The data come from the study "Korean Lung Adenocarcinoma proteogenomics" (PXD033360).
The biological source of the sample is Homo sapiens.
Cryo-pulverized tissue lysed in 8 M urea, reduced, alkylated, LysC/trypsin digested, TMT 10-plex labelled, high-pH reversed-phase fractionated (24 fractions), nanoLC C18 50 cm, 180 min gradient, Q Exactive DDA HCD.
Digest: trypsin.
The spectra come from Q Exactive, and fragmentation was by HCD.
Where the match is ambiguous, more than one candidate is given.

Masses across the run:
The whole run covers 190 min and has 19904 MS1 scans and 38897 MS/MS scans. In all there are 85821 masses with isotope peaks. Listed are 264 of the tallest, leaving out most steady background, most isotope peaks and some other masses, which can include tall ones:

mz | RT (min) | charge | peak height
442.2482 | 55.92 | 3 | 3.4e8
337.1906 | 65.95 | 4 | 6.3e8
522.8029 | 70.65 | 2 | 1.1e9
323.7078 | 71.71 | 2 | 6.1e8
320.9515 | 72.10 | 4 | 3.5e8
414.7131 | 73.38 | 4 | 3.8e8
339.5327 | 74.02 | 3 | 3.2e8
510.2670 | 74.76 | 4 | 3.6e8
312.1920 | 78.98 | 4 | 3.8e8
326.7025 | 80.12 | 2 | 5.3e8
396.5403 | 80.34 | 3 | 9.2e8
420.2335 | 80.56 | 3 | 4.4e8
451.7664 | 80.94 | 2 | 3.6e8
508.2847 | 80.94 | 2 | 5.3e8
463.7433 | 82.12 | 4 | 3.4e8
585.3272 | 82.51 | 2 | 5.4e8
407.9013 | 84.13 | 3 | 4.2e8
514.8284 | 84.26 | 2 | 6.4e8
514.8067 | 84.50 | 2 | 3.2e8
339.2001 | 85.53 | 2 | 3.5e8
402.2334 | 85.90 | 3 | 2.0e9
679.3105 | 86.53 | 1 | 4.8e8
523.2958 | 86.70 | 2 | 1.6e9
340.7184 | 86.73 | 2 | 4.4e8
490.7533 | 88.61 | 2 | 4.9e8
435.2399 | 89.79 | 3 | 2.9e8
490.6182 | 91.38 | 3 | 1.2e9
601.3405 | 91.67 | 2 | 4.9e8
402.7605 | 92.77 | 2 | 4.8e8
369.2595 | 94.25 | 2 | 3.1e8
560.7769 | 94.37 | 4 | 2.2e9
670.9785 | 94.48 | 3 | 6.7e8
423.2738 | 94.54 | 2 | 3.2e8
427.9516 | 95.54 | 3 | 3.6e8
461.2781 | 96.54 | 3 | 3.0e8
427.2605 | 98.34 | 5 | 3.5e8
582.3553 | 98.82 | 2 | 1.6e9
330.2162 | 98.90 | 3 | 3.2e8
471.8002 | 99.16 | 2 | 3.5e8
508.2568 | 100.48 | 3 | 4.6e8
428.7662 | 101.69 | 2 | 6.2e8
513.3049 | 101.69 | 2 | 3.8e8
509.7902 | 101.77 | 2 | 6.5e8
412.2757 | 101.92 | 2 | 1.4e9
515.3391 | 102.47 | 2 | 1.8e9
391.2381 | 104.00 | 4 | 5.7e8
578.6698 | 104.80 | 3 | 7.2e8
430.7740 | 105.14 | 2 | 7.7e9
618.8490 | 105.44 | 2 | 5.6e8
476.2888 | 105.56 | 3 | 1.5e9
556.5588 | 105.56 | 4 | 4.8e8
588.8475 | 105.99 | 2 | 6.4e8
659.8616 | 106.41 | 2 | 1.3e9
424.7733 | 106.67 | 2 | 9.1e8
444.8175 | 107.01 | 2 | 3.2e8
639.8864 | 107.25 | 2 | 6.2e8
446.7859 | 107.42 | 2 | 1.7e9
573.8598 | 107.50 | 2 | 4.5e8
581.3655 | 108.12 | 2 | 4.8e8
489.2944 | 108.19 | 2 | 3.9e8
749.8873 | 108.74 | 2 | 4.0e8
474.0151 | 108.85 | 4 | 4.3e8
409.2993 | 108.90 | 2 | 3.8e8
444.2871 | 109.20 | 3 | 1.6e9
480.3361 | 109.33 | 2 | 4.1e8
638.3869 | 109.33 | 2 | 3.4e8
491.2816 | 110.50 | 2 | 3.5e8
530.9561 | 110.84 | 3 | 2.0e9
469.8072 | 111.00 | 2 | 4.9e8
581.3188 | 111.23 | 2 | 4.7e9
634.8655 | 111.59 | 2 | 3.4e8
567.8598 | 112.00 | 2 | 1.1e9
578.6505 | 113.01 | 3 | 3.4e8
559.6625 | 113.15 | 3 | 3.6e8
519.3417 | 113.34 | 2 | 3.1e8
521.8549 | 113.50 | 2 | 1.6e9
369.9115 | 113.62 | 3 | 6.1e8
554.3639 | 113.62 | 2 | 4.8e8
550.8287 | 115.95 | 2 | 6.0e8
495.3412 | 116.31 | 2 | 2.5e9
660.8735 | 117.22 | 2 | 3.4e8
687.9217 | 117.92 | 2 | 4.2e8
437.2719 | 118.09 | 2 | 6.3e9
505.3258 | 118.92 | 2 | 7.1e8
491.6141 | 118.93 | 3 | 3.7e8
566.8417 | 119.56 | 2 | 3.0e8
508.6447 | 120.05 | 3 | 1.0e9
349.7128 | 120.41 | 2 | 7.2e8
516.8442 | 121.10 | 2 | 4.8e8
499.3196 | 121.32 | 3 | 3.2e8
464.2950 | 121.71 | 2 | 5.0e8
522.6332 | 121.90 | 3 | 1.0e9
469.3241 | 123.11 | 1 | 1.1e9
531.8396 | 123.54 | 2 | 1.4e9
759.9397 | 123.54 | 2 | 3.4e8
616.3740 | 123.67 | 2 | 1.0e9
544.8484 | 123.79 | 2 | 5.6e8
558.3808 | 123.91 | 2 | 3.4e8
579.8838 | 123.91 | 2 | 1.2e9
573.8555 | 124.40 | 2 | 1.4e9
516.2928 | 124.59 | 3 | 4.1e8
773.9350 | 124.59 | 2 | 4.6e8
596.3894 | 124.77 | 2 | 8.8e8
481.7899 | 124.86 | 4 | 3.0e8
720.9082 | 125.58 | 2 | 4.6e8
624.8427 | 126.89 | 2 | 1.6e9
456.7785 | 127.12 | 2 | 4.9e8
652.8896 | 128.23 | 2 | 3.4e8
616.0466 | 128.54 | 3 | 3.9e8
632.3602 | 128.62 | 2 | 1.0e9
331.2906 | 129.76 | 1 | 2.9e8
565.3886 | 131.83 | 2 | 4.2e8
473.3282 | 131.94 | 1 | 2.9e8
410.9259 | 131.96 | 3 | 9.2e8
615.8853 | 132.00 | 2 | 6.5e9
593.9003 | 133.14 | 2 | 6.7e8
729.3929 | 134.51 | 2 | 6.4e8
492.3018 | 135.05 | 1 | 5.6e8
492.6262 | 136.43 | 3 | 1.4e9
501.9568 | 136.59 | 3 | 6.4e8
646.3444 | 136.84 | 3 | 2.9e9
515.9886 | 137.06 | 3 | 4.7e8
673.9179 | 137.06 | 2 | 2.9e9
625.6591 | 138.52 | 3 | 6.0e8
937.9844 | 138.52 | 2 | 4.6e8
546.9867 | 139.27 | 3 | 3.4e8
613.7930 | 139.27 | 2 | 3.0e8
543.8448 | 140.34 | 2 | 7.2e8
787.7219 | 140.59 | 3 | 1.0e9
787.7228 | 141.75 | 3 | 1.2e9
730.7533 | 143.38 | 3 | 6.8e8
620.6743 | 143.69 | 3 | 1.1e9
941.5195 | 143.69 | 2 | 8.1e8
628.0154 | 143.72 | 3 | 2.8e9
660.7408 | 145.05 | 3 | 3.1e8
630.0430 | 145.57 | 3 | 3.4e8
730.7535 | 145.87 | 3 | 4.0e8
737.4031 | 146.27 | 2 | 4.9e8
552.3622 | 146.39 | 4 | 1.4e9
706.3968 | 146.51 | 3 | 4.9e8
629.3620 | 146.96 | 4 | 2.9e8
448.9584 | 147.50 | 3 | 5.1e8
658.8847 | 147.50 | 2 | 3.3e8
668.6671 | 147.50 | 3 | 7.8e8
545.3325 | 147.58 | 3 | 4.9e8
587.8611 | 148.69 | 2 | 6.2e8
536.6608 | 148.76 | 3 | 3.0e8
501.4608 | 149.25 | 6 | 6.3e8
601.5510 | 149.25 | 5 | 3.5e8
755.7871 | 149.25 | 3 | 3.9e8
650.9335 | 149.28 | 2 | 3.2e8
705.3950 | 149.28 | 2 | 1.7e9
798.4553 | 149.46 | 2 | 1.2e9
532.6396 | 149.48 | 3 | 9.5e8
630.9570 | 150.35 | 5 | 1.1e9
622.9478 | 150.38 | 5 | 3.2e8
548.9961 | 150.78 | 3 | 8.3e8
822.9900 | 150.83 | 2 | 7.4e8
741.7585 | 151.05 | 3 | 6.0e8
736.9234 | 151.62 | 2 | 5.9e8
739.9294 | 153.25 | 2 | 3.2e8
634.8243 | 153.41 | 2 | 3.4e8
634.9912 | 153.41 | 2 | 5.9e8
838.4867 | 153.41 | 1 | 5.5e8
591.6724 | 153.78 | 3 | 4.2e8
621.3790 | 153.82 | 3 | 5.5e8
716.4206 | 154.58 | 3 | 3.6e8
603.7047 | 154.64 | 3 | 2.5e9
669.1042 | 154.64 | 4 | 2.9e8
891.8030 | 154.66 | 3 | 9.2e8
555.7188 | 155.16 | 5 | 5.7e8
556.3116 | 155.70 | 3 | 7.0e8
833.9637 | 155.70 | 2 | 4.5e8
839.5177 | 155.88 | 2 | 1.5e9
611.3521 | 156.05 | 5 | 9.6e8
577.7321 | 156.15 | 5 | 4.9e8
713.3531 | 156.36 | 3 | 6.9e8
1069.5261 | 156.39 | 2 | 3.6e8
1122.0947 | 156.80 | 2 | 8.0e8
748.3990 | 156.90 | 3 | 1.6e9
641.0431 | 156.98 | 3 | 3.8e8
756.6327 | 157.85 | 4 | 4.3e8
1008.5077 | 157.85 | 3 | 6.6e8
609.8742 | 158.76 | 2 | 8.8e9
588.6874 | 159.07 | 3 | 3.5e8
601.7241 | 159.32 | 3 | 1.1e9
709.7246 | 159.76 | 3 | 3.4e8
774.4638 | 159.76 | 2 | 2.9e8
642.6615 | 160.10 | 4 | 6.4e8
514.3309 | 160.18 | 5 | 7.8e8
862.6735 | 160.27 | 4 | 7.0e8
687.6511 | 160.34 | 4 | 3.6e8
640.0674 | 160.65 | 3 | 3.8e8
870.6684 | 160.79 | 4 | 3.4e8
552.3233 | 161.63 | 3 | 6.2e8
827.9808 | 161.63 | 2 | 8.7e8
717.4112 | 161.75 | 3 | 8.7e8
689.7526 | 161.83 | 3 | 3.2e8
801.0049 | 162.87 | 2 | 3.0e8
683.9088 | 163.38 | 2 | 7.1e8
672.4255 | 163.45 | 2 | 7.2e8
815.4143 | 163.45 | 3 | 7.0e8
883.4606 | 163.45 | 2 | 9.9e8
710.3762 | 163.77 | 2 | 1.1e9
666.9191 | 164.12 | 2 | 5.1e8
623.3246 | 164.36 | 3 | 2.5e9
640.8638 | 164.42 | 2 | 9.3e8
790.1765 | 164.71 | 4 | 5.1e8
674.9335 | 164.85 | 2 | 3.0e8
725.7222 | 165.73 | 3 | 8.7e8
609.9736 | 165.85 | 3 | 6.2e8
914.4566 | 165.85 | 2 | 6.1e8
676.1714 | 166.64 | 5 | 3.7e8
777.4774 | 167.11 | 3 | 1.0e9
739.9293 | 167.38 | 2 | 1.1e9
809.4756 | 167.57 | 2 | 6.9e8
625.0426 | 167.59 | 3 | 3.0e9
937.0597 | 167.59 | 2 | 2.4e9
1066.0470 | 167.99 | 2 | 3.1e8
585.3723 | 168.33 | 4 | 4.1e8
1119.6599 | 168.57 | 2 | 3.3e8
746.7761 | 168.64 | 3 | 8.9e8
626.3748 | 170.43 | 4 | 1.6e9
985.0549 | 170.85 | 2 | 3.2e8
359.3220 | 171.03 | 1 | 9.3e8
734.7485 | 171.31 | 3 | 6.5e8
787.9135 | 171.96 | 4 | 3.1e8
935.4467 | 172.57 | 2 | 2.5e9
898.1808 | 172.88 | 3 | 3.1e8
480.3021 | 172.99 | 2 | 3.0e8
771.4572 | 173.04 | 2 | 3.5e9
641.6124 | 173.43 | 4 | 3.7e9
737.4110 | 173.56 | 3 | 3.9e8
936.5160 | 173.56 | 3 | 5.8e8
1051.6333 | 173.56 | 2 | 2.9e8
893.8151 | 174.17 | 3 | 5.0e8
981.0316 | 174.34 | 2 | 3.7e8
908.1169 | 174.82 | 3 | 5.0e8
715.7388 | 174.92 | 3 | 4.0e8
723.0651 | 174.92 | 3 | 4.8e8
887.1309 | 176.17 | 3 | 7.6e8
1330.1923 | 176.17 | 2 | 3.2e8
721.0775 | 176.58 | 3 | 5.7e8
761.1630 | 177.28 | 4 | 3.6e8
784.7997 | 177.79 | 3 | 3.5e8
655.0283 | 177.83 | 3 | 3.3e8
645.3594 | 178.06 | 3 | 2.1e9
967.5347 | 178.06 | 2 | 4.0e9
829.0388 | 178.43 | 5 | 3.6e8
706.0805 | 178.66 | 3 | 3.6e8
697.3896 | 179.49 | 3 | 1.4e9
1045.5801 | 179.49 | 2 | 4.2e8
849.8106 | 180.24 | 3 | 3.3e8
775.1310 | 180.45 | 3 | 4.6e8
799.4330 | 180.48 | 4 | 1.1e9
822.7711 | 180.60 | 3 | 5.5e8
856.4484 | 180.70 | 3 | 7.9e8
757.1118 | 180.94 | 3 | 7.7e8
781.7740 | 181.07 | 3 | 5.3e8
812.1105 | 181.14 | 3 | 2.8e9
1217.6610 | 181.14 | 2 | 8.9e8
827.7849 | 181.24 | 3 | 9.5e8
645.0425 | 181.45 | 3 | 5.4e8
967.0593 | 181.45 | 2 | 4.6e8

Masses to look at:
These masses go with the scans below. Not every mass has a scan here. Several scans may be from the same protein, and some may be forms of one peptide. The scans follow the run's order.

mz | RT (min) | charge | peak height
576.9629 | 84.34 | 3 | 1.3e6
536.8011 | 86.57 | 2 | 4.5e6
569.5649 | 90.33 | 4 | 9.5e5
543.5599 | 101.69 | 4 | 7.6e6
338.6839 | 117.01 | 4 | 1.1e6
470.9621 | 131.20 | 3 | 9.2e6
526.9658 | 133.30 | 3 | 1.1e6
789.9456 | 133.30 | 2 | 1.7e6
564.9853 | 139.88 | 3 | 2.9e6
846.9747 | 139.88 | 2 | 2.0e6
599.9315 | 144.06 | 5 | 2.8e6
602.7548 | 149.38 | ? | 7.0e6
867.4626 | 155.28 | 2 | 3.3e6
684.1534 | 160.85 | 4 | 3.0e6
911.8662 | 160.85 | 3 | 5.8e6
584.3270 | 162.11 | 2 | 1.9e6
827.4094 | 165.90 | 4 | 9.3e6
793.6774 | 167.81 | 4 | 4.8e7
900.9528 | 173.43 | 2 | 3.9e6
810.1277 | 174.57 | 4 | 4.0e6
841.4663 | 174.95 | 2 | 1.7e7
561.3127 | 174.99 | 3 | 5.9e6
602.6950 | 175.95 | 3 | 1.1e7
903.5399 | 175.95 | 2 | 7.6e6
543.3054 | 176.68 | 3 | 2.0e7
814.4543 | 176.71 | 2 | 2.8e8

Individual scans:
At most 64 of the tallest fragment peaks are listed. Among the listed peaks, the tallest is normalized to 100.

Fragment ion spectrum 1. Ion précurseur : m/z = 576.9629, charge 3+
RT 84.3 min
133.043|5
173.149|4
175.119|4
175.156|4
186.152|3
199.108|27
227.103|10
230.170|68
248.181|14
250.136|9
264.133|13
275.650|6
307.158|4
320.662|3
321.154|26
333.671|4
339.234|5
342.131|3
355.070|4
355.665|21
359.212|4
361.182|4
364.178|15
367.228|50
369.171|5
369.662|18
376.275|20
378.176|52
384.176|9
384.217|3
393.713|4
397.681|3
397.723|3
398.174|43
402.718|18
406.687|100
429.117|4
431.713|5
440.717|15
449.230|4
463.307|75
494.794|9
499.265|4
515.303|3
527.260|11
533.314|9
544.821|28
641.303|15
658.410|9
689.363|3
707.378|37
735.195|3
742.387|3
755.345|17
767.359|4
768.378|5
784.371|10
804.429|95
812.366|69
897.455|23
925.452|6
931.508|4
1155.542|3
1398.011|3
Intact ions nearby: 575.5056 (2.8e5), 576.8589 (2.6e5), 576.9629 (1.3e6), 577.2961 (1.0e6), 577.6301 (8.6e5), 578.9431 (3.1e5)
Best candidate: [TMT6plex]-HC[Carbamidomethyl]NNGIPEDSK[TMT6plex]
Est. probability: 99%
Peak annotations:
376.275: y1
463.307: y2
707.378: y4
804.429: y5
402.718: y5^2
367.228: b1
527.260: b2
264.133: b2^2
641.303: b3
321.154: b3^2
755.345: b4
378.176: b4^2
812.366: b5
406.687: b5^2
925.452: b6
689.363: y4-18
393.713: y5-18^2
369.171: b4-18^2
369.662: b4-17^2
397.681: b5-18^2
398.174: b5-17^2
339.234: a1
499.265: a2
784.371: a5
897.455: a6
199.108: int. PE-28
227.103: int. PE
342.131: int. PED
133.043: immonium C(cam)
230.170: intact tag

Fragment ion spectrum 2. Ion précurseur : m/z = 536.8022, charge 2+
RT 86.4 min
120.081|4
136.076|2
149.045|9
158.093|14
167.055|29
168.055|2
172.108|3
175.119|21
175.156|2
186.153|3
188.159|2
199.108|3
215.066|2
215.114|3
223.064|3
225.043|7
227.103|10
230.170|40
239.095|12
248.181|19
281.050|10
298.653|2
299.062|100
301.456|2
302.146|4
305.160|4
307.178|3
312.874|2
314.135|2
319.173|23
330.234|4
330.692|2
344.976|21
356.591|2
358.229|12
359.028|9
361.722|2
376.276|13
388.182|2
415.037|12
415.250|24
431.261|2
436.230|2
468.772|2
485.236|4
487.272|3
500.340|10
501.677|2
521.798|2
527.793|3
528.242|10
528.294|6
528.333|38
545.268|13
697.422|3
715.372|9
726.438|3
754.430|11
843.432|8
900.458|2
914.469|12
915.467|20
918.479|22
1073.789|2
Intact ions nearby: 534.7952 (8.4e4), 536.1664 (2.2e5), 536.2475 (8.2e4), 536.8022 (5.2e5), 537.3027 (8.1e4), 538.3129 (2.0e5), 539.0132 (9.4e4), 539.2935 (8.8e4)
Best candidate: [TMT6plex]-QGLPESGR
Est. probability: 90%
Peak annotations:
175.119: y1
319.173: y3
545.268: y5
715.372: y7
358.229: b1
415.250: b2
528.333: b3
754.430: b5
158.093: y1-17
215.114: y2-17
302.146: y3-17
528.242: y5-17
330.234: a1
500.340: a3
726.438: a5
527.793: p-18^2
314.135: int. PES
230.170: intact tag

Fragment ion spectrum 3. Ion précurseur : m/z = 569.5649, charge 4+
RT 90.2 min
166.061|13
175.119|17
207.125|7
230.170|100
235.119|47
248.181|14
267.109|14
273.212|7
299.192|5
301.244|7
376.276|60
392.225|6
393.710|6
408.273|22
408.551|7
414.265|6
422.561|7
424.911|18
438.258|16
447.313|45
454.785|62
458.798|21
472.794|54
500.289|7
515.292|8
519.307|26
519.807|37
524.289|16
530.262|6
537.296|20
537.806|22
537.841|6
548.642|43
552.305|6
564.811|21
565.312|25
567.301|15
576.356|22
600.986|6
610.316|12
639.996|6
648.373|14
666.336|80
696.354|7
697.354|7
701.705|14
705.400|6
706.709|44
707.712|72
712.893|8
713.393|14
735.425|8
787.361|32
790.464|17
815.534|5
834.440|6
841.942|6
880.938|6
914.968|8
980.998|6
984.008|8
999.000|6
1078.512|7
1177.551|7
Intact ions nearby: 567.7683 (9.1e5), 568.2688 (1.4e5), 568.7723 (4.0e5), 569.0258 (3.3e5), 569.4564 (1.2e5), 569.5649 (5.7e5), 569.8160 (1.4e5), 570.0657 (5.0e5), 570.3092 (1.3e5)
Best candidate: [TMT6plex]-VK[TMT6plex]EEPRDEEEEAK[TMT6plex]
Est. probability: 99%
Peak annotations:
376.276: y1
447.313: y2
576.356: y3
705.400: y4
834.440: y5
1078.512: y7
666.336: y9^2
815.534: b3
408.273: b3^2
472.794: b4^2
438.258: b7^3
524.289: b9^3
567.301: b10^3
914.968: b11^2
610.316: b11^3
648.373: b7-17^2
712.893: b8-17^2
841.942: b10-17^2
301.244: a1
565.312: p-17^4
230.170: intact tag

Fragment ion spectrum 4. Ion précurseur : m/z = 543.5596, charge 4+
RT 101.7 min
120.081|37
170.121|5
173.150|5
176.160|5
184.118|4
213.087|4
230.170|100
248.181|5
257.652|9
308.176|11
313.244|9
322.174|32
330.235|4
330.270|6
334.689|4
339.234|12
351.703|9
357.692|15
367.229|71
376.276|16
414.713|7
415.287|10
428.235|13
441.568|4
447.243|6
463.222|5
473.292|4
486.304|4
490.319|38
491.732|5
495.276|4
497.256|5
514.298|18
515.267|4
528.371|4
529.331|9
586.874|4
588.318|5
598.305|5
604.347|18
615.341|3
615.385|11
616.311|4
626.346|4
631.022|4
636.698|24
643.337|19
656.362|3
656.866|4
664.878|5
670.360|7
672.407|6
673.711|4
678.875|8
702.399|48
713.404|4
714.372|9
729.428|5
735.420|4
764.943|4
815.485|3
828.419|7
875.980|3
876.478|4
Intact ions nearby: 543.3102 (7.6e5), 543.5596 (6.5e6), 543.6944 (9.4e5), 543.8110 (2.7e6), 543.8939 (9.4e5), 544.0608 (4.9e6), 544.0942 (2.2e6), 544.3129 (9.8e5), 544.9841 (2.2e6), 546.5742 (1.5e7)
Best candidate: [TMT6plex]-HFEANNGK[TMT6plex]LPDNK[TMT6plex]
Est. probability: 99%
Peak annotations:
376.276: y1
490.319: y2
702.399: y4
351.703: y4^2
815.485: y5
586.874: y6^2
615.385: y7^2
672.407: y8^2
729.428: y9^2
764.943: y10^2
367.229: b1
184.118: b1^2
514.298: b2
257.652: b2^2
643.337: b3
322.174: b3^2
714.372: b4
357.692: b4^2
828.419: b5
414.713: b5^2
678.875: b8^2
735.420: b9^2
473.292: y2-17
588.318: y3-17
463.222: b6-17^2
491.732: b7-17^2
670.360: b8-17^2
339.234: a1
486.304: a2
615.341: a3
213.087: int. PD
415.287: int. GK[TMT6plex]
528.371: int. GK[TMT6plex]L
529.331: int. NGK[TMT6plex]
120.081: immonium F
230.170: intact tag

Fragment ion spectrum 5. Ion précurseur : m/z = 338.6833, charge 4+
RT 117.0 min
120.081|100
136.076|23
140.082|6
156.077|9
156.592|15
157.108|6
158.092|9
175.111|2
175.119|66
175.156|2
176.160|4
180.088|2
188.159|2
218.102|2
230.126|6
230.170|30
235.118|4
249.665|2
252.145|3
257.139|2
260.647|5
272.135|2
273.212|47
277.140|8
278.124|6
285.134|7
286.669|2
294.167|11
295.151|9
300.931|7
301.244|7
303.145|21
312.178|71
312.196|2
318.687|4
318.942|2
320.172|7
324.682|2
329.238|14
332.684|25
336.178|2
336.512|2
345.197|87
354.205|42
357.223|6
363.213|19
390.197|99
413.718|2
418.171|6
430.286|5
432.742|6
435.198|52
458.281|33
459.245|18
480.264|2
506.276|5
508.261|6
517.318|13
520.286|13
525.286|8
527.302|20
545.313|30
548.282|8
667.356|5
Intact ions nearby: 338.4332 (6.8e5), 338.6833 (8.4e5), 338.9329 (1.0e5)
Best candidate: [TMT6plex]-DYRDLFHR via the M+1 peak
Est. probability: 99%
Peak annotations:
175.119: y1
312.178: y2
156.592: y2^2
459.245: y3
230.126: y3^2
286.669: y4^2
336.178: y7^3
345.197: b1
508.261: b2
332.684: b3^2
390.197: b4^2
157.108: y1-18
158.092: y1-17
294.167: y2-18
295.151: y2-17
413.718: y6-17^2
480.264: a2
257.139: int. FH-28
272.135: int. RD
285.134: int. FH
320.172: int. YR
435.198: int. YRD
548.282: int. YRDL
120.081: immonium F
136.076: immonium Y
230.170: intact tag
336.512: y7^3 iso1

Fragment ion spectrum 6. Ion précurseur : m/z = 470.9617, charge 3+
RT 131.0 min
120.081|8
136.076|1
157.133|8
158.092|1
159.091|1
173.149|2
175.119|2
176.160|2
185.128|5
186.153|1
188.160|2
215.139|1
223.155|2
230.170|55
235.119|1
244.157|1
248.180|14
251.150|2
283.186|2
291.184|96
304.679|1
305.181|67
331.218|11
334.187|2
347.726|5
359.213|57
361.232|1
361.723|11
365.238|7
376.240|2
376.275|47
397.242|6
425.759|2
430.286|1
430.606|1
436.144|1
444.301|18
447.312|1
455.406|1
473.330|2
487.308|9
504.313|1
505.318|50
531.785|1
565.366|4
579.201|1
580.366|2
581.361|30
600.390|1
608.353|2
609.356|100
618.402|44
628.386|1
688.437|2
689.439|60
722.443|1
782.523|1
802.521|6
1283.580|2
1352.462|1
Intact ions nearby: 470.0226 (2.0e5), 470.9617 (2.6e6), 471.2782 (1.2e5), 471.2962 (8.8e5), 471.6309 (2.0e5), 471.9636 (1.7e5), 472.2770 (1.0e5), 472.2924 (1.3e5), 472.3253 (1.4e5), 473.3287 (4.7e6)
Best candidate: [TMT6plex]-ELHIALEK[TMT6plex]
Est. probability: 99%
Peak annotations:
376.275: y1
505.318: y2
618.402: y3
689.439: y4
802.521: y5
359.213: b1
609.356: b3
305.181: b3^2
722.443: b4
361.723: b4^2
397.242: b5^2
487.308: y2-18
244.157: y2-18^2
600.390: y3-18
331.218: a1
444.301: a2
581.361: a3
157.133: int. IA-28
185.128: int. IA
223.155: int. LH-28
251.150: int. LH
230.170: intact tag

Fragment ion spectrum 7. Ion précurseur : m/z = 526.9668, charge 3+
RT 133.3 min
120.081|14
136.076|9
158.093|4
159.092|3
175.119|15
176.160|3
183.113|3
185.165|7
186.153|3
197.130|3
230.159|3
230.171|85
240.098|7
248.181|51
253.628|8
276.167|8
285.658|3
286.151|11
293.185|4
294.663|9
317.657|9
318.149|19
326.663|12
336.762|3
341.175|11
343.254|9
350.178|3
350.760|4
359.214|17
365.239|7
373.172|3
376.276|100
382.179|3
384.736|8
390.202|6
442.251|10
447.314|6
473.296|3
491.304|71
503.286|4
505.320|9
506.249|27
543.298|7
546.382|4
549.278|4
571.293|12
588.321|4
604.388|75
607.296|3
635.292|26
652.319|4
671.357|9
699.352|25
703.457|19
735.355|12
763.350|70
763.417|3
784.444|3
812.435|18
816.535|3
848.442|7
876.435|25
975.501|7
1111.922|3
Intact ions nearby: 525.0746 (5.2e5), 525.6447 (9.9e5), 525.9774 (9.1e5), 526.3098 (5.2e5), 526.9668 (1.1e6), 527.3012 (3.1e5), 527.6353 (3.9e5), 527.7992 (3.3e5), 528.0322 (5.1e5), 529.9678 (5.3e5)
Best candidate: [TMT6plex]-EM[Oxidation]EQLVLDK[TMT6plex]
Est. probability: 99%
Peak annotations:
376.276: y1
491.304: y2
604.388: y3
703.457: y4
816.535: y5
359.214: b1
506.249: b2
635.292: b3
763.350: b4
876.435: b5
975.501: b6
473.296: y2-18
442.251: b2-64
571.293: b3-64
699.352: b4-64
812.435: b5-64
607.296: a3
735.355: a4
848.442: a5
230.171: intact tag

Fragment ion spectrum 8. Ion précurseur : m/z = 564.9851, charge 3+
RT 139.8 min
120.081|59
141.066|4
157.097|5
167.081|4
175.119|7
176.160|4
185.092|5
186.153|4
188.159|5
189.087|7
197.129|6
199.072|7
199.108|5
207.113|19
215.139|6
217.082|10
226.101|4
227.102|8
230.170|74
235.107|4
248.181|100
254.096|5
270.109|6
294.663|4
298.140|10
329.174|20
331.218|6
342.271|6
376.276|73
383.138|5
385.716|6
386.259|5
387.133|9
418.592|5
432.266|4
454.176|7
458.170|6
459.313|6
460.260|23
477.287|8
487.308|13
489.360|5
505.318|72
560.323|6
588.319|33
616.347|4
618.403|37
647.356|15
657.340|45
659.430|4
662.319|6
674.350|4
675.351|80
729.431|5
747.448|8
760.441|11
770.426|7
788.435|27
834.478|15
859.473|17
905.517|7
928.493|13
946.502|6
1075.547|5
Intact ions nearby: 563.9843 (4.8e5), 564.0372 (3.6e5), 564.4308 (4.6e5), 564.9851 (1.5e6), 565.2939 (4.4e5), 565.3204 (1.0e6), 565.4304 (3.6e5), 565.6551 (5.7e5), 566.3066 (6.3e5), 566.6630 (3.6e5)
Best candidate: [TMT6plex]-TEQSLASELEK[TMT6plex]
Est. probability: 99%
Peak annotations:
376.276: y1
505.318: y2
618.403: y3
747.448: y4
834.478: y5
905.517: y6
331.218: b1
460.260: b2
588.319: b3
675.351: b4
788.435: b5
859.473: b6
946.502: b7
1075.547: b8
487.308: y2-18
729.431: y4-18
657.340: b4-18
770.426: b5-18
928.493: b7-18
432.266: a2
560.323: a3
647.356: a4
760.441: a5
189.087: int. SE-28
199.072: int. SE-18
217.082: int. SE
230.170: intact tag

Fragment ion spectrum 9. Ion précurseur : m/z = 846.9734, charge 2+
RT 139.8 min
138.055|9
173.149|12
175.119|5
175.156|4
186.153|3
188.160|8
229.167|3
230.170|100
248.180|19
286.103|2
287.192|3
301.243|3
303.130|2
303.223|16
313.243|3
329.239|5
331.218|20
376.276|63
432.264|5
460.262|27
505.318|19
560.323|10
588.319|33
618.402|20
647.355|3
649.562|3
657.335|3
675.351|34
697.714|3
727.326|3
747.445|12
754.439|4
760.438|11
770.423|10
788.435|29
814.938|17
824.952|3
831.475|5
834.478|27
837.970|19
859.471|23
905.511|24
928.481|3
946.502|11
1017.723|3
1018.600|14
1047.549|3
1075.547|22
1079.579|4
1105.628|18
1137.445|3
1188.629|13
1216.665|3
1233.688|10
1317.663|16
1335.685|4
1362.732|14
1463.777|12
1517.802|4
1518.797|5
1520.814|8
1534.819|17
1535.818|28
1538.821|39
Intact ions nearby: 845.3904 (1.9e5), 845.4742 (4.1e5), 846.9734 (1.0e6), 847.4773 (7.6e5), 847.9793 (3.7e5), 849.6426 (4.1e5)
The same neutral mass as scan 8, at another charge and at about the same time. The peaks in common include that scan's b7, b8, y1, y2, y3, y4, y5 and y6.
Best candidate: [TMT6plex]-TEQSLASELEK[TMT6plex]
Est. probability: 99%
Peak annotations:
376.276: y1
505.318: y2
618.402: y3
747.445: y4
834.478: y5
905.511: y6
1018.600: y7
1105.628: y8
1233.688: y9
1362.732: y10
331.218: b1
460.262: b2
588.319: b3
675.351: b4
788.435: b5
859.471: b6
946.502: b7
1075.547: b8
1188.629: b9
1317.663: b10
1216.665: y9-17
657.335: b4-18
770.423: b5-18
303.223: a1
432.264: a2
560.323: a3
647.355: a4
760.438: a5
831.475: a6
1047.549: a8
837.970: p-18^2
230.170: intact tag

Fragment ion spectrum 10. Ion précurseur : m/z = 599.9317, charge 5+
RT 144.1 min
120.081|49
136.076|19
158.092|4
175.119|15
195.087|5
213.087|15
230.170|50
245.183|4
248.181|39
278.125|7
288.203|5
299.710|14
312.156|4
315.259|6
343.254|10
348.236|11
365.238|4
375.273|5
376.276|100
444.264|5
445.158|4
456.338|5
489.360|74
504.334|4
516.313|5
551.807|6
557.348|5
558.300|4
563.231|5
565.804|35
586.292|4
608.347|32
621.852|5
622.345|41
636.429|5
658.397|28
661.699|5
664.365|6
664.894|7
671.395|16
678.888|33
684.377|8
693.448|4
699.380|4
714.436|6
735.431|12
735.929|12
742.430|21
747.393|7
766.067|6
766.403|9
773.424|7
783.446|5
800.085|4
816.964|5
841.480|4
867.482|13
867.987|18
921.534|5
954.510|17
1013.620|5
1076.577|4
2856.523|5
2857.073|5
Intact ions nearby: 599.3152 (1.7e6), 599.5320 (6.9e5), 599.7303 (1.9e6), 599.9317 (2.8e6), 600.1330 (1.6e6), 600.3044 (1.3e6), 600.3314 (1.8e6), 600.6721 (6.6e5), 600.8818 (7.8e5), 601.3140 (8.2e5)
Best candidate: [TMT6plex]-LLSDDRSNILIYM[Oxidation]TGHGGNGFLK[TMT6plex]
Est. probability: 90%
Peak annotations:
376.276: y1
489.360: y2
245.183: y2^2
636.429: y3
693.448: y4
921.534: y7
343.254: b1
456.338: b2
658.397: b4
773.424: b5
565.804: b8^2
622.345: b9^2
678.888: b10^2
735.431: b11^2
816.964: b12^2
315.259: a1
195.087: int. GH
120.081: immonium F
136.076: immonium Y
230.170: intact tag
735.929: b11^2 iso1

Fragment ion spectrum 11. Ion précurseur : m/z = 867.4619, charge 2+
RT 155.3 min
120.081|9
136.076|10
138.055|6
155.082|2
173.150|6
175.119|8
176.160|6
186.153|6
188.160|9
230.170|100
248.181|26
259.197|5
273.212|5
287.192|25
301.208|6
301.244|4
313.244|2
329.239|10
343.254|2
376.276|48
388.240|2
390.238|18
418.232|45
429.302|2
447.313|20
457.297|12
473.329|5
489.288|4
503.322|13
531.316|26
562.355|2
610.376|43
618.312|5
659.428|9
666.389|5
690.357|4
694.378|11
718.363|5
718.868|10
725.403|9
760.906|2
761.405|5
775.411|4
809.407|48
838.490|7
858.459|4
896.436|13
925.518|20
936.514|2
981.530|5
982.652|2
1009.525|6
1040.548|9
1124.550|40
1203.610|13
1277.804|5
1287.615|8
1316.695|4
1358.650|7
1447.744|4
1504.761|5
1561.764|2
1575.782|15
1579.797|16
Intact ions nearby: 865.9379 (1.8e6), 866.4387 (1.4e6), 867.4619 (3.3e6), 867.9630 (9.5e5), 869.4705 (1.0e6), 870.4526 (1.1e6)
Best candidate: [TMT6plex]-GMIYDSLDYAK[TMT6plex]
Est. probability: 99%
Peak annotations:
376.276: y1
447.313: y2
610.376: y3
725.403: y4
838.490: y5
925.518: y6
1040.548: y7
1203.610: y8
1316.695: y9
1447.744: y10
287.192: b1
418.232: b2
531.316: b3
694.378: b4
809.407: b5
896.436: b6
1009.525: b7
1124.550: b8
1287.615: b9
1358.650: b10
429.302: y2-18
259.197: a1
390.238: a2
503.322: a3
666.389: a4
981.530: a7
858.459: p-18^2
136.076: immonium Y
230.170: intact tag

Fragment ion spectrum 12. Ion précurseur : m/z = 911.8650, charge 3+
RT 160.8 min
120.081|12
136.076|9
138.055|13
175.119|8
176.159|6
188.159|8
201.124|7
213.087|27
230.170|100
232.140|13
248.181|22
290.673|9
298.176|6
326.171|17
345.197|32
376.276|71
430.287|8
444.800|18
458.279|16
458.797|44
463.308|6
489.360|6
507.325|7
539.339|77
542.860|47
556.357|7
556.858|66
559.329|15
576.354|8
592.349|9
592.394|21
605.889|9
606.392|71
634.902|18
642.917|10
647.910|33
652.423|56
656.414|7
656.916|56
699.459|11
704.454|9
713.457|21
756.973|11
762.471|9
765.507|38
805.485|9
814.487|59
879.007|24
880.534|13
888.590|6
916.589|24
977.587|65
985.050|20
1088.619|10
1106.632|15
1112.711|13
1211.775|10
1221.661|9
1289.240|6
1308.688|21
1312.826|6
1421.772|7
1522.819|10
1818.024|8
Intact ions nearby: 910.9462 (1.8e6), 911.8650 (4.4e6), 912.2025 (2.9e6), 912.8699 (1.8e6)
Best candidate: [TMT6plex]-DLTK[TMT6plex]PVVTISDEPDILYK[TMT6plex]
Est. probability: 99%
Peak annotations:
376.276: y1
539.339: y2
652.423: y3
765.507: y4
880.534: y5
977.587: y6
1106.632: y7
1221.661: y8
1308.688: y9
1421.772: y10
1522.819: y11
1818.024: y14
345.197: b1
458.279: b2
559.329: b3
916.589: b4
458.797: b4^2
507.325: b5^2
1112.711: b6
556.858: b6^2
1211.775: b7
606.392: b7^2
1312.826: b8
656.916: b8^2
713.457: b9^2
756.973: b10^2
814.487: b11^2
879.007: b12^2
985.050: b14^2
1088.619: y7-18
647.910: b8-18^2
704.454: b9-18^2
805.485: b11-18^2
430.287: a2
888.590: a4
201.124: int. VT
213.087: int. PD
326.171: int. PDI
136.076: immonium Y
230.170: intact tag

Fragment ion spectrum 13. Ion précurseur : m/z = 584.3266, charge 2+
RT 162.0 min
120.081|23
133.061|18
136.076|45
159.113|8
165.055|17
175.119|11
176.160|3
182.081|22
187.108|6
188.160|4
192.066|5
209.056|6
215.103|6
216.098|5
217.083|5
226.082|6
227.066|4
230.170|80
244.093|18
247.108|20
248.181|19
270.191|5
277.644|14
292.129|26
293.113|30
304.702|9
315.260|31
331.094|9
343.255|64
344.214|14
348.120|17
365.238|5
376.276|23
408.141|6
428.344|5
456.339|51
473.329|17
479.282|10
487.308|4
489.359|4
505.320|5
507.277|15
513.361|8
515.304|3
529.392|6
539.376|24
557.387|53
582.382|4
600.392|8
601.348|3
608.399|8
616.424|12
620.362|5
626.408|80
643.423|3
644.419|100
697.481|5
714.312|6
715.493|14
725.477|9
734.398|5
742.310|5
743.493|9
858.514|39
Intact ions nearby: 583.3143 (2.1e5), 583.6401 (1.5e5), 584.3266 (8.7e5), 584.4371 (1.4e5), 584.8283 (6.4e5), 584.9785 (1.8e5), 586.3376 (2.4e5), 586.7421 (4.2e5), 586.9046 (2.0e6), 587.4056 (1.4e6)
Best candidate: [TMT6plex]-ILTSVDQY
Est. probability: 99%
Peak annotations:
182.081: y1
343.255: b1
456.339: b2
557.387: b3
644.419: b4
743.493: b5
858.514: b6
292.129: y2-18
293.113: y2-17
408.141: y3-17
539.376: b3-18
626.408: b4-18
725.477: b5-18
315.260: a1
428.344: a2
529.392: a3
616.424: a4
715.493: a5
159.113: int. SV-28
187.108: int. SV
215.103: int. VD
216.098: int. DQ-28
244.093: int. DQ
136.076: immonium Y
230.170: intact tag

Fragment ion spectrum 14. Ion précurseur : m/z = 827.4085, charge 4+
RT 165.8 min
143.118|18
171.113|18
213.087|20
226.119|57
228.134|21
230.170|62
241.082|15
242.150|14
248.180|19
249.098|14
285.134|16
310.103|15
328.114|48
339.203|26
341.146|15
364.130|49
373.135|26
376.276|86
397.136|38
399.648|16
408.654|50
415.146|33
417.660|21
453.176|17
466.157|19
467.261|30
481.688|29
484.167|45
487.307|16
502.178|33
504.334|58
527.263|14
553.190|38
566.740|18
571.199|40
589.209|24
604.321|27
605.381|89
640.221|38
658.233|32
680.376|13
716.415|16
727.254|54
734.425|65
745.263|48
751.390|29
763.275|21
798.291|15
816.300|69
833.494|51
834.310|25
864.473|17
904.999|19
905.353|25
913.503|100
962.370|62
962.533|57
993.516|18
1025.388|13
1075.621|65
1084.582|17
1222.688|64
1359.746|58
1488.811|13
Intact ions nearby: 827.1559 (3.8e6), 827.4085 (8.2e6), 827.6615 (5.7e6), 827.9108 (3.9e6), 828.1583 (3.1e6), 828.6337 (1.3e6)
Best candidate: [Acetyl]-M[Oxidation]DSSSSSSAAGLGAVDPQLQHFIEVETQK[TMT6plex]
Est. probability: 90%
Peak annotations:
376.276: y1
504.334: y2
605.381: y3
734.425: y4
833.494: y5
962.533: y6
1075.621: y7
1222.688: y8
1359.746: y9
680.376: y9^2
913.503: y13^2
1084.582: y17^2
751.390: y27^4
487.307: y2-17
716.415: y4-18
904.999: y13-17^2
241.082: b2-64
328.114: b3-64
415.146: b4-64
502.178: b5-64
589.209: b6-64
763.275: b8-64
834.310: b9-64
905.353: b10-64
962.370: b11-64
228.134: int. GLG
242.150: int. AGL
339.203: int. PQL
341.146: int. DPQ
467.261: int. PQLQ
527.263: int. HFIE
604.321: int. PQLQH
230.170: intact tag

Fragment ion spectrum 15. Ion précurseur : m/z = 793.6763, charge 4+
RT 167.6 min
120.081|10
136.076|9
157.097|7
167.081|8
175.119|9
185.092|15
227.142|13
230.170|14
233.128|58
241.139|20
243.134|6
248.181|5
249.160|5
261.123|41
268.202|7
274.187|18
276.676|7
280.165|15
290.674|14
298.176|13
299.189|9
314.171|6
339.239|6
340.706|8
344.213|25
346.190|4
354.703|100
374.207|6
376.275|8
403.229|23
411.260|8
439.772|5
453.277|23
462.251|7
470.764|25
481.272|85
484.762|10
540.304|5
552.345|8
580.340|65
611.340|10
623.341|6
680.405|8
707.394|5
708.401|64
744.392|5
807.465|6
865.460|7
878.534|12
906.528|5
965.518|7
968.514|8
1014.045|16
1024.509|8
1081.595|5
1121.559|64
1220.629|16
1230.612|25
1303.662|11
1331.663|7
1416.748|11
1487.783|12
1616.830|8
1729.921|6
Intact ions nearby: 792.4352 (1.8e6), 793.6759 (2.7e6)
Best candidate: [TMT6plex]-NHVQPYIPSILEALM[Oxidation]VPTSQGFTEVR
Est. probability: 90%
Peak annotations:
175.119: y1
274.187: y2
403.229: y3
1024.509: y9
1121.559: y10
1220.629: y11
344.213: b1
481.272: b2
241.139: b2^2
580.340: b3
290.674: b3^2
708.401: b4
354.703: b4^2
968.514: b6
484.762: b6^2
1081.595: b7
1303.662: y12-64
1416.748: y13-64
1487.783: y14-64
1616.830: y15-64
1729.921: y16-64
346.190: b4-17^2
453.277: a2
552.345: a3
680.405: a4
157.097: int. PS-28
167.081: int. PS-18
185.092: int. PS
233.128: int. PY-28
243.134: int. LE
261.123: int. PY
280.165: int. IPS-18
298.176: int. IPS
314.171: int. LEA
374.207: int. PYI
411.260: int. IPSI
540.304: int. PSILE
611.340: int. PSILEA
120.081: immonium F
136.076: immonium Y
230.170: intact tag

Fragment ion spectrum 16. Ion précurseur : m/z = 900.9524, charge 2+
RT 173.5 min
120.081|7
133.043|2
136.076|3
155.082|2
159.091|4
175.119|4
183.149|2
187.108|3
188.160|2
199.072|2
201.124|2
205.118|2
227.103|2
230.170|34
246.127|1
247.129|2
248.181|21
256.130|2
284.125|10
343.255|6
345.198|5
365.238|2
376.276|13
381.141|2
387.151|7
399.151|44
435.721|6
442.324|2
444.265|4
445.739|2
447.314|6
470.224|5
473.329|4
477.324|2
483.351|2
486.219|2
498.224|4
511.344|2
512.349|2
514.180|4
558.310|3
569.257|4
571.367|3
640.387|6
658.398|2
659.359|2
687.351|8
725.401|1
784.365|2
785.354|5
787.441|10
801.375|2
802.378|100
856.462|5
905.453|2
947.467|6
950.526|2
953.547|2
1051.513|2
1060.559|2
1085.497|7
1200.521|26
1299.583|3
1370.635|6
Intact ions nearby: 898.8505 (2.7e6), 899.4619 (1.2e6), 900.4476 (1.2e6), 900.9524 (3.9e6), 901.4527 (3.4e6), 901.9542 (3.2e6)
Best candidate: [TMT6plex]-DVNEDPGEDVALLSV
Est. probability: 99%
Peak annotations:
205.118: y2
345.198: b1
444.265: b2
558.310: b3
687.351: b4
802.378: b5
1085.497: b8
1200.521: b9
1299.583: b10
1370.635: b11
187.108: y2-18
784.365: b5-18
785.354: b5-17
659.359: a4
284.125: int. PGE
399.151: int. EDPG
498.224: int. PGEDV
569.257: int. PGEDVA
230.170: intact tag

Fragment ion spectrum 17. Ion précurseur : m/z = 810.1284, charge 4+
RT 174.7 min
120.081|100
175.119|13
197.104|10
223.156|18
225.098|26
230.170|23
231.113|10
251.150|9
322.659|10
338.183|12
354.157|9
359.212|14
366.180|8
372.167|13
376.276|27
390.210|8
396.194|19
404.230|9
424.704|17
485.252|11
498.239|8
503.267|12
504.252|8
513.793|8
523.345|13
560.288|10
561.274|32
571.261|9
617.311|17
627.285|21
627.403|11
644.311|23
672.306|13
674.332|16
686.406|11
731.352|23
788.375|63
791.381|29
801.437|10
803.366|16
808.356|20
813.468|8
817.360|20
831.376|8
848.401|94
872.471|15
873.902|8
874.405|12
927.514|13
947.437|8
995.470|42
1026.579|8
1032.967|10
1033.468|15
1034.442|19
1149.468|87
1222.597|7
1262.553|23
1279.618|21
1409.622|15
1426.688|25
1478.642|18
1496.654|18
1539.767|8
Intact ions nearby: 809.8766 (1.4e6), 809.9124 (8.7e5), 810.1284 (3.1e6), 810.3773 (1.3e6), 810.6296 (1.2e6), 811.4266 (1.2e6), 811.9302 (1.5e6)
Best candidate: [TMT6plex]-EGSGGGGGMDDIFSHIFGGGLFGFM[Oxidation]GNQSR via the M+1 peak
Est. probability: 99%
Peak annotations:
175.119: y1
390.210: y3
504.252: y4
561.274: y5
672.306: y13^2
359.212: b1
503.267: b3
560.288: b4
617.311: b5
674.332: b6
731.352: b7
788.375: b8
1034.442: b10
1149.468: b11
1262.553: b12
1409.622: b13
1496.654: b14
817.360: b15^2
873.902: b16^2
947.437: b17^2
1032.967: b20^2
644.311: y6-64
791.381: y7-64
848.401: y8-64
995.470: y9-64
1222.597: y12-64
1279.618: y13-64
1426.688: y14-64
1539.767: y15-64
485.252: b3-18
1478.642: b14-18
808.356: b15-18^2
197.104: int. SH-28
223.156: int. HI-28
225.098: int. SH
251.150: int. HI
338.183: int. SHI
354.157: int. FSH-18
372.167: int. FSH
120.081: immonium F
230.170: intact tag
874.405: b16^2 iso1
1033.468: b20^2 iso1

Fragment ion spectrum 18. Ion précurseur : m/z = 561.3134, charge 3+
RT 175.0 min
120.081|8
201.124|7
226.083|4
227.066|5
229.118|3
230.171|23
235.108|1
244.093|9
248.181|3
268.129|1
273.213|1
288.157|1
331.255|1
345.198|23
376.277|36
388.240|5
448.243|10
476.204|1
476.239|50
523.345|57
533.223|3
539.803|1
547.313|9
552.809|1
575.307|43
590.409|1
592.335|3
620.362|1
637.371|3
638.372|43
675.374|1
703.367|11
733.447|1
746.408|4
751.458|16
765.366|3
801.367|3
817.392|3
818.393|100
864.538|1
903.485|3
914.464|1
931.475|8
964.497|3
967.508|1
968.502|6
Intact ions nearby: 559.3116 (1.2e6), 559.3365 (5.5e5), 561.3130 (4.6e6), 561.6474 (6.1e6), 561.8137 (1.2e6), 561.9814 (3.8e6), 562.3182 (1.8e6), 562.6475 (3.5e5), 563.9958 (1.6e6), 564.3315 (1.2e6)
Best candidate: [TMT6plex]-DMVQDLLDFK[TMT6plex]
Est. probability: 99%
Peak annotations:
376.277: y1
523.345: y2
638.372: y3
751.458: y4
864.538: y5
345.198: b1
476.239: b2
575.307: b3
703.367: b4
818.393: b5
931.475: b6
620.362: y3-18
733.447: y4-18
801.367: b5-17
448.243: a2
547.313: a3
675.374: a4
903.485: a6
201.124: int. DL-28
229.118: int. DL
244.093: int. QD
120.081: immonium F
230.171: intact tag

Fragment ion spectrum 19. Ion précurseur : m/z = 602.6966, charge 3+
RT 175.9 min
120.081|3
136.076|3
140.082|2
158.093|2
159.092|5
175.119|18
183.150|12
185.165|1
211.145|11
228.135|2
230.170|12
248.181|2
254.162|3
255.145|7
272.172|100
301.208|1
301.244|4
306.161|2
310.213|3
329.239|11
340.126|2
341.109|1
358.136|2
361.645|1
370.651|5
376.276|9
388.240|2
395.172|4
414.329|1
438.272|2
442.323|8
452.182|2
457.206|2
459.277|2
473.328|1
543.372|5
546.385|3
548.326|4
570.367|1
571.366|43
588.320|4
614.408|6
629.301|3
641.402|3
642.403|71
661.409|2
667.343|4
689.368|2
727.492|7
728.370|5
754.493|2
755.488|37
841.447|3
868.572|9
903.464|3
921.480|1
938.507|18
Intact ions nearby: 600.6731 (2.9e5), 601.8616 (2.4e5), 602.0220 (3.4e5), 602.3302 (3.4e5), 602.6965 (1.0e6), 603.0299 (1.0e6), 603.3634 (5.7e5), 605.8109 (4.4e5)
Best candidate: [TMT6plex]-VLEAILPLVQNDPR
Est. probability: 99%
Peak annotations:
175.119: y1
272.172: y2
629.301: y5
728.370: y6
841.447: y7
938.507: y8
329.239: b1
442.323: b2
571.366: b3
642.403: b4
755.488: b5
868.572: b6
158.093: y1-17
254.162: y2-18
255.145: y2-17
921.480: y8-17
301.244: a1
414.329: a2
543.372: a3
614.408: a4
727.492: a5
183.150: int. LP-28
211.145: int. LP
228.135: int. VQ
310.213: int. PLV
358.136: int. QND
438.272: int. PLVQ
457.206: int. VQND
667.343: int. PLVQND
230.170: intact tag

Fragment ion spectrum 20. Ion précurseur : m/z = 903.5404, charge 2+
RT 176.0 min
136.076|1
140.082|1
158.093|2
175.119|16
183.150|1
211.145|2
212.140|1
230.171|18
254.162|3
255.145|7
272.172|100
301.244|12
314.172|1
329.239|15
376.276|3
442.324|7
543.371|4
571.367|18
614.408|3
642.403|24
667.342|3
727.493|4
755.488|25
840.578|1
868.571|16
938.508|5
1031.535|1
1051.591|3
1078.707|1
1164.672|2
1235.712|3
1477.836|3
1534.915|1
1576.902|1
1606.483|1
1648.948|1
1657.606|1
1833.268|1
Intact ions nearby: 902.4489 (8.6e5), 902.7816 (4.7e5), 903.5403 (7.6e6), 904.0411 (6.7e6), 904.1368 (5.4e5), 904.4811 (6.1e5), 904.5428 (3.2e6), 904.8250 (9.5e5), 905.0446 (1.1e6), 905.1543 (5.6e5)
Same neutral mass as scan 19, at another charge and at about the same time. The peaks in common include that scan's b2, b3, b4, b5, b6, y1, y2 and y8.
Best candidate: [TMT6plex]-VLEAILPLVQNDPR
Est. probability: 99%
Peak annotations:
175.119: y1
272.172: y2
938.508: y8
1051.591: y9
1164.672: y10
1235.712: y11
1477.836: y13
329.239: b1
442.324: b2
571.367: b3
642.403: b4
755.488: b5
868.571: b6
1078.707: b8
1534.915: b12
158.093: y1-17
254.162: y2-18
255.145: y2-17
301.244: a1
543.371: a3
614.408: a4
727.493: a5
840.578: a6
183.150: int. LP-28
211.145: int. LP
314.172: int. LEA
667.342: int. PLVQND
230.171: intact tag

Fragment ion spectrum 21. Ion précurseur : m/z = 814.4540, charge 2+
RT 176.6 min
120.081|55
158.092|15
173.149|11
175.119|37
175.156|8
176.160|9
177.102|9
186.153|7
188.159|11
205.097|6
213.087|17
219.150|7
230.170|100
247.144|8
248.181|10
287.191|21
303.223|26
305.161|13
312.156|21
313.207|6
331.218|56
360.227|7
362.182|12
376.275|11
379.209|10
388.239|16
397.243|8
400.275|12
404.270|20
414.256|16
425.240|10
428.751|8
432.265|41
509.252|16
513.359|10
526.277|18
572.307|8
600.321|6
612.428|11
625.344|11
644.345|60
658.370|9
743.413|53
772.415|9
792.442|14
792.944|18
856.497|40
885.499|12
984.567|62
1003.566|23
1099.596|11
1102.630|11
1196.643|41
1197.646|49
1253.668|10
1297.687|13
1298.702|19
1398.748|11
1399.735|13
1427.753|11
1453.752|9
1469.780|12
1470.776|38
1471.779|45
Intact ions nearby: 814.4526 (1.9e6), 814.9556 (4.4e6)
Best candidate: [TMT6plex]-TTPDVIFVFGFR
Est. probability: 99%
Peak annotations:
175.119: y1
379.209: y3
526.277: y4
625.344: y5
772.415: y6
885.499: y7
984.567: y8
1099.596: y9
1196.643: y10
1297.687: y11
331.218: b1
432.265: b2
644.345: b4
743.413: b5
856.497: b6
1003.566: b7
1102.630: b8
158.092: y1-17
305.161: y2-17
362.182: y3-17
509.252: y4-17
414.256: b2-18
303.223: a1
404.270: a2
177.102: int. FG-28
205.097: int. FG
213.087: int. PD
219.150: int. FV-28
247.144: int. FV
312.156: int. PDV
360.227: int. VIF
425.240: int. PDVI
572.307: int. PDVIF
120.081: immonium F
230.170: intact tag
1197.646: y10 iso1

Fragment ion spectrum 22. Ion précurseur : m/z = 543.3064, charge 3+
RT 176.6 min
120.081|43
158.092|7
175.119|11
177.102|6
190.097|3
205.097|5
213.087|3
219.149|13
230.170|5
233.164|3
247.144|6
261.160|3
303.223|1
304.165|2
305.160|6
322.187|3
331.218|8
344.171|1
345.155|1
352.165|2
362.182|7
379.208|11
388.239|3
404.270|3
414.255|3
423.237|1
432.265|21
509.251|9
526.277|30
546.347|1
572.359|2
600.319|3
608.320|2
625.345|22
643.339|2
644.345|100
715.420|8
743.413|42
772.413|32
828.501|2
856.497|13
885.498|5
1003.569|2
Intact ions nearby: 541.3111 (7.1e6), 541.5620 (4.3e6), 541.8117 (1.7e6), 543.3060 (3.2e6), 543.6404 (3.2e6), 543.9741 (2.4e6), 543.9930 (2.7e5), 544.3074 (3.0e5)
Same neutral mass as scan 21, at another charge and at about the same time. Recurring here: that scan's b6, b7, y1, y3, y4, y5, y6 and y7.
Best candidate: [TMT6plex]-TTPDVIFVFGFR
Est. probability: 99%
Peak annotations:
175.119: y1
322.187: y2
379.208: y3
526.277: y4
625.345: y5
772.413: y6
885.498: y7
331.218: b1
432.265: b2
644.345: b4
743.413: b5
856.497: b6
1003.569: b7
158.092: y1-17
305.160: y2-17
362.182: y3-17
509.251: y4-17
608.320: y5-17
414.255: b2-18
303.223: a1
404.270: a2
715.420: a5
828.501: a6
177.102: int. FG-28
205.097: int. FG
213.087: int. PD
219.149: int. FV-28
233.164: int. IF-28
247.144: int. FV
261.160: int. IF
304.165: int. VFG
352.165: int. FGF
120.081: immonium F
230.170: intact tag

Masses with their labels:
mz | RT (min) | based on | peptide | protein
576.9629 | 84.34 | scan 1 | [TMT6plex]-HC[Carbamidomethyl]NNGIPEDSK[TMT6plex] | NIBAN2
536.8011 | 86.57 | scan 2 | [TMT6plex]-QGLPESGR | LUZP1
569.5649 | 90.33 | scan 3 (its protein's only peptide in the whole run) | [TMT6plex]-VK[TMT6plex]EEPRDEEEEAK[TMT6plex] | POLR3D (rests on one peptide)
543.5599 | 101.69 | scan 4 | [TMT6plex]-HFEANNGK[TMT6plex]LPDNK[TMT6plex] | LARS1
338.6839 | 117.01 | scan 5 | [TMT6plex]-DYRDLFHR via the M+1 peak | TMX3
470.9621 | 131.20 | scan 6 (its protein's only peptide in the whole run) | [TMT6plex]-ELHIALEK[TMT6plex] | SLC30A5 (rests on one peptide)
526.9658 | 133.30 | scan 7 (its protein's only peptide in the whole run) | [TMT6plex]-EM[Oxidation]EQLVLDK[TMT6plex] | SYAP1 (rests on one peptide)
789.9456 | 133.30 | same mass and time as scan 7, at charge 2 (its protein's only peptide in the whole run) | [TMT6plex]-EM[Oxidation]EQLVLDK[TMT6plex] | SYAP1 (rests on one peptide)
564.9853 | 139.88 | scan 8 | [TMT6plex]-TEQSLASELEK[TMT6plex] | LUZP1
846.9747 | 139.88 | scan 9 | [TMT6plex]-TEQSLASELEK[TMT6plex] | LUZP1
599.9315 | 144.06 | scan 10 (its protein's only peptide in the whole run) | [TMT6plex]-LLSDDRSNILIYM[Oxidation]TGHGGNGFLK[TMT6plex] | PIGK (rests on one peptide)
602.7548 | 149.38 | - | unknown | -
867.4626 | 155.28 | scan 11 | [TMT6plex]-GMIYDSLDYAK[TMT6plex] | RPS24
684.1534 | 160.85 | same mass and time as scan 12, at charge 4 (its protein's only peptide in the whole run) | [TMT6plex]-DLTK[TMT6plex]PVVTISDEPDILYK[TMT6plex] | MRPS10 (rests on one peptide)
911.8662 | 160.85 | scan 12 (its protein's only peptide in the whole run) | [TMT6plex]-DLTK[TMT6plex]PVVTISDEPDILYK[TMT6plex] | MRPS10 (rests on one peptide)
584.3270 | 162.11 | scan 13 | [TMT6plex]-ILTSVDQY | NIBAN2
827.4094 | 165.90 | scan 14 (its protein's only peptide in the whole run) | [Acetyl]-M[Oxidation]DSSSSSSAAGLGAVDPQLQHFIEVETQK[TMT6plex] | TIMM8A (rests on one peptide)
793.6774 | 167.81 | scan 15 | [TMT6plex]-NHVQPYIPSILEALM[Oxidation]VPTSQGFTEVR | NIBAN2
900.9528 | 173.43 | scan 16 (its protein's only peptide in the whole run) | [TMT6plex]-DVNEDPGEDVALLSV | BABAM2 (rests on one peptide)
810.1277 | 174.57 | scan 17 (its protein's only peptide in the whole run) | [TMT6plex]-EGSGGGGGMDDIFSHIFGGGLFGFM[Oxidation]GNQSR via the M+1 peak | DNAJA2 (rests on one peptide)
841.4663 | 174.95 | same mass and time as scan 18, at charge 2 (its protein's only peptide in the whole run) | [TMT6plex]-DMVQDLLDFK[TMT6plex] | CUL4A (rests on one peptide)
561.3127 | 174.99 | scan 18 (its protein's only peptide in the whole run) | [TMT6plex]-DMVQDLLDFK[TMT6plex] | CUL4A (rests on one peptide)
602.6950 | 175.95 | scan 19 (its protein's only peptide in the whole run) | [TMT6plex]-VLEAILPLVQNDPR | RAPGEF1 (rests on one peptide)
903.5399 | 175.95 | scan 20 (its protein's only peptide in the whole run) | [TMT6plex]-VLEAILPLVQNDPR | RAPGEF1 (rests on one peptide)
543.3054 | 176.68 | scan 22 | [TMT6plex]-TTPDVIFVFGFR | RPS24
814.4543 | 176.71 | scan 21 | [TMT6plex]-TTPDVIFVFGFR | RPS24

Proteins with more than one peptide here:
- Scans 1, 13 and 15: 3 peptides of Protein Niban 2 (NIBAN2, Q96TA1). These scans cover residues 124-131, 193-203 and 337-362 of its 746 residues.
- Scans 2, 8 and 9: 2 peptides of Leucine zipper protein 1 (LUZP1, Q86V48). These scans cover residues 175-185 and 1052-1059 of its 1076 residues.
- Scans 11, 21 and 22: 2 peptides of Small ribosomal subunit protein eS24 (RPS24, P62847). These scans cover residues 50-61 and 73-83 of its 133 residues.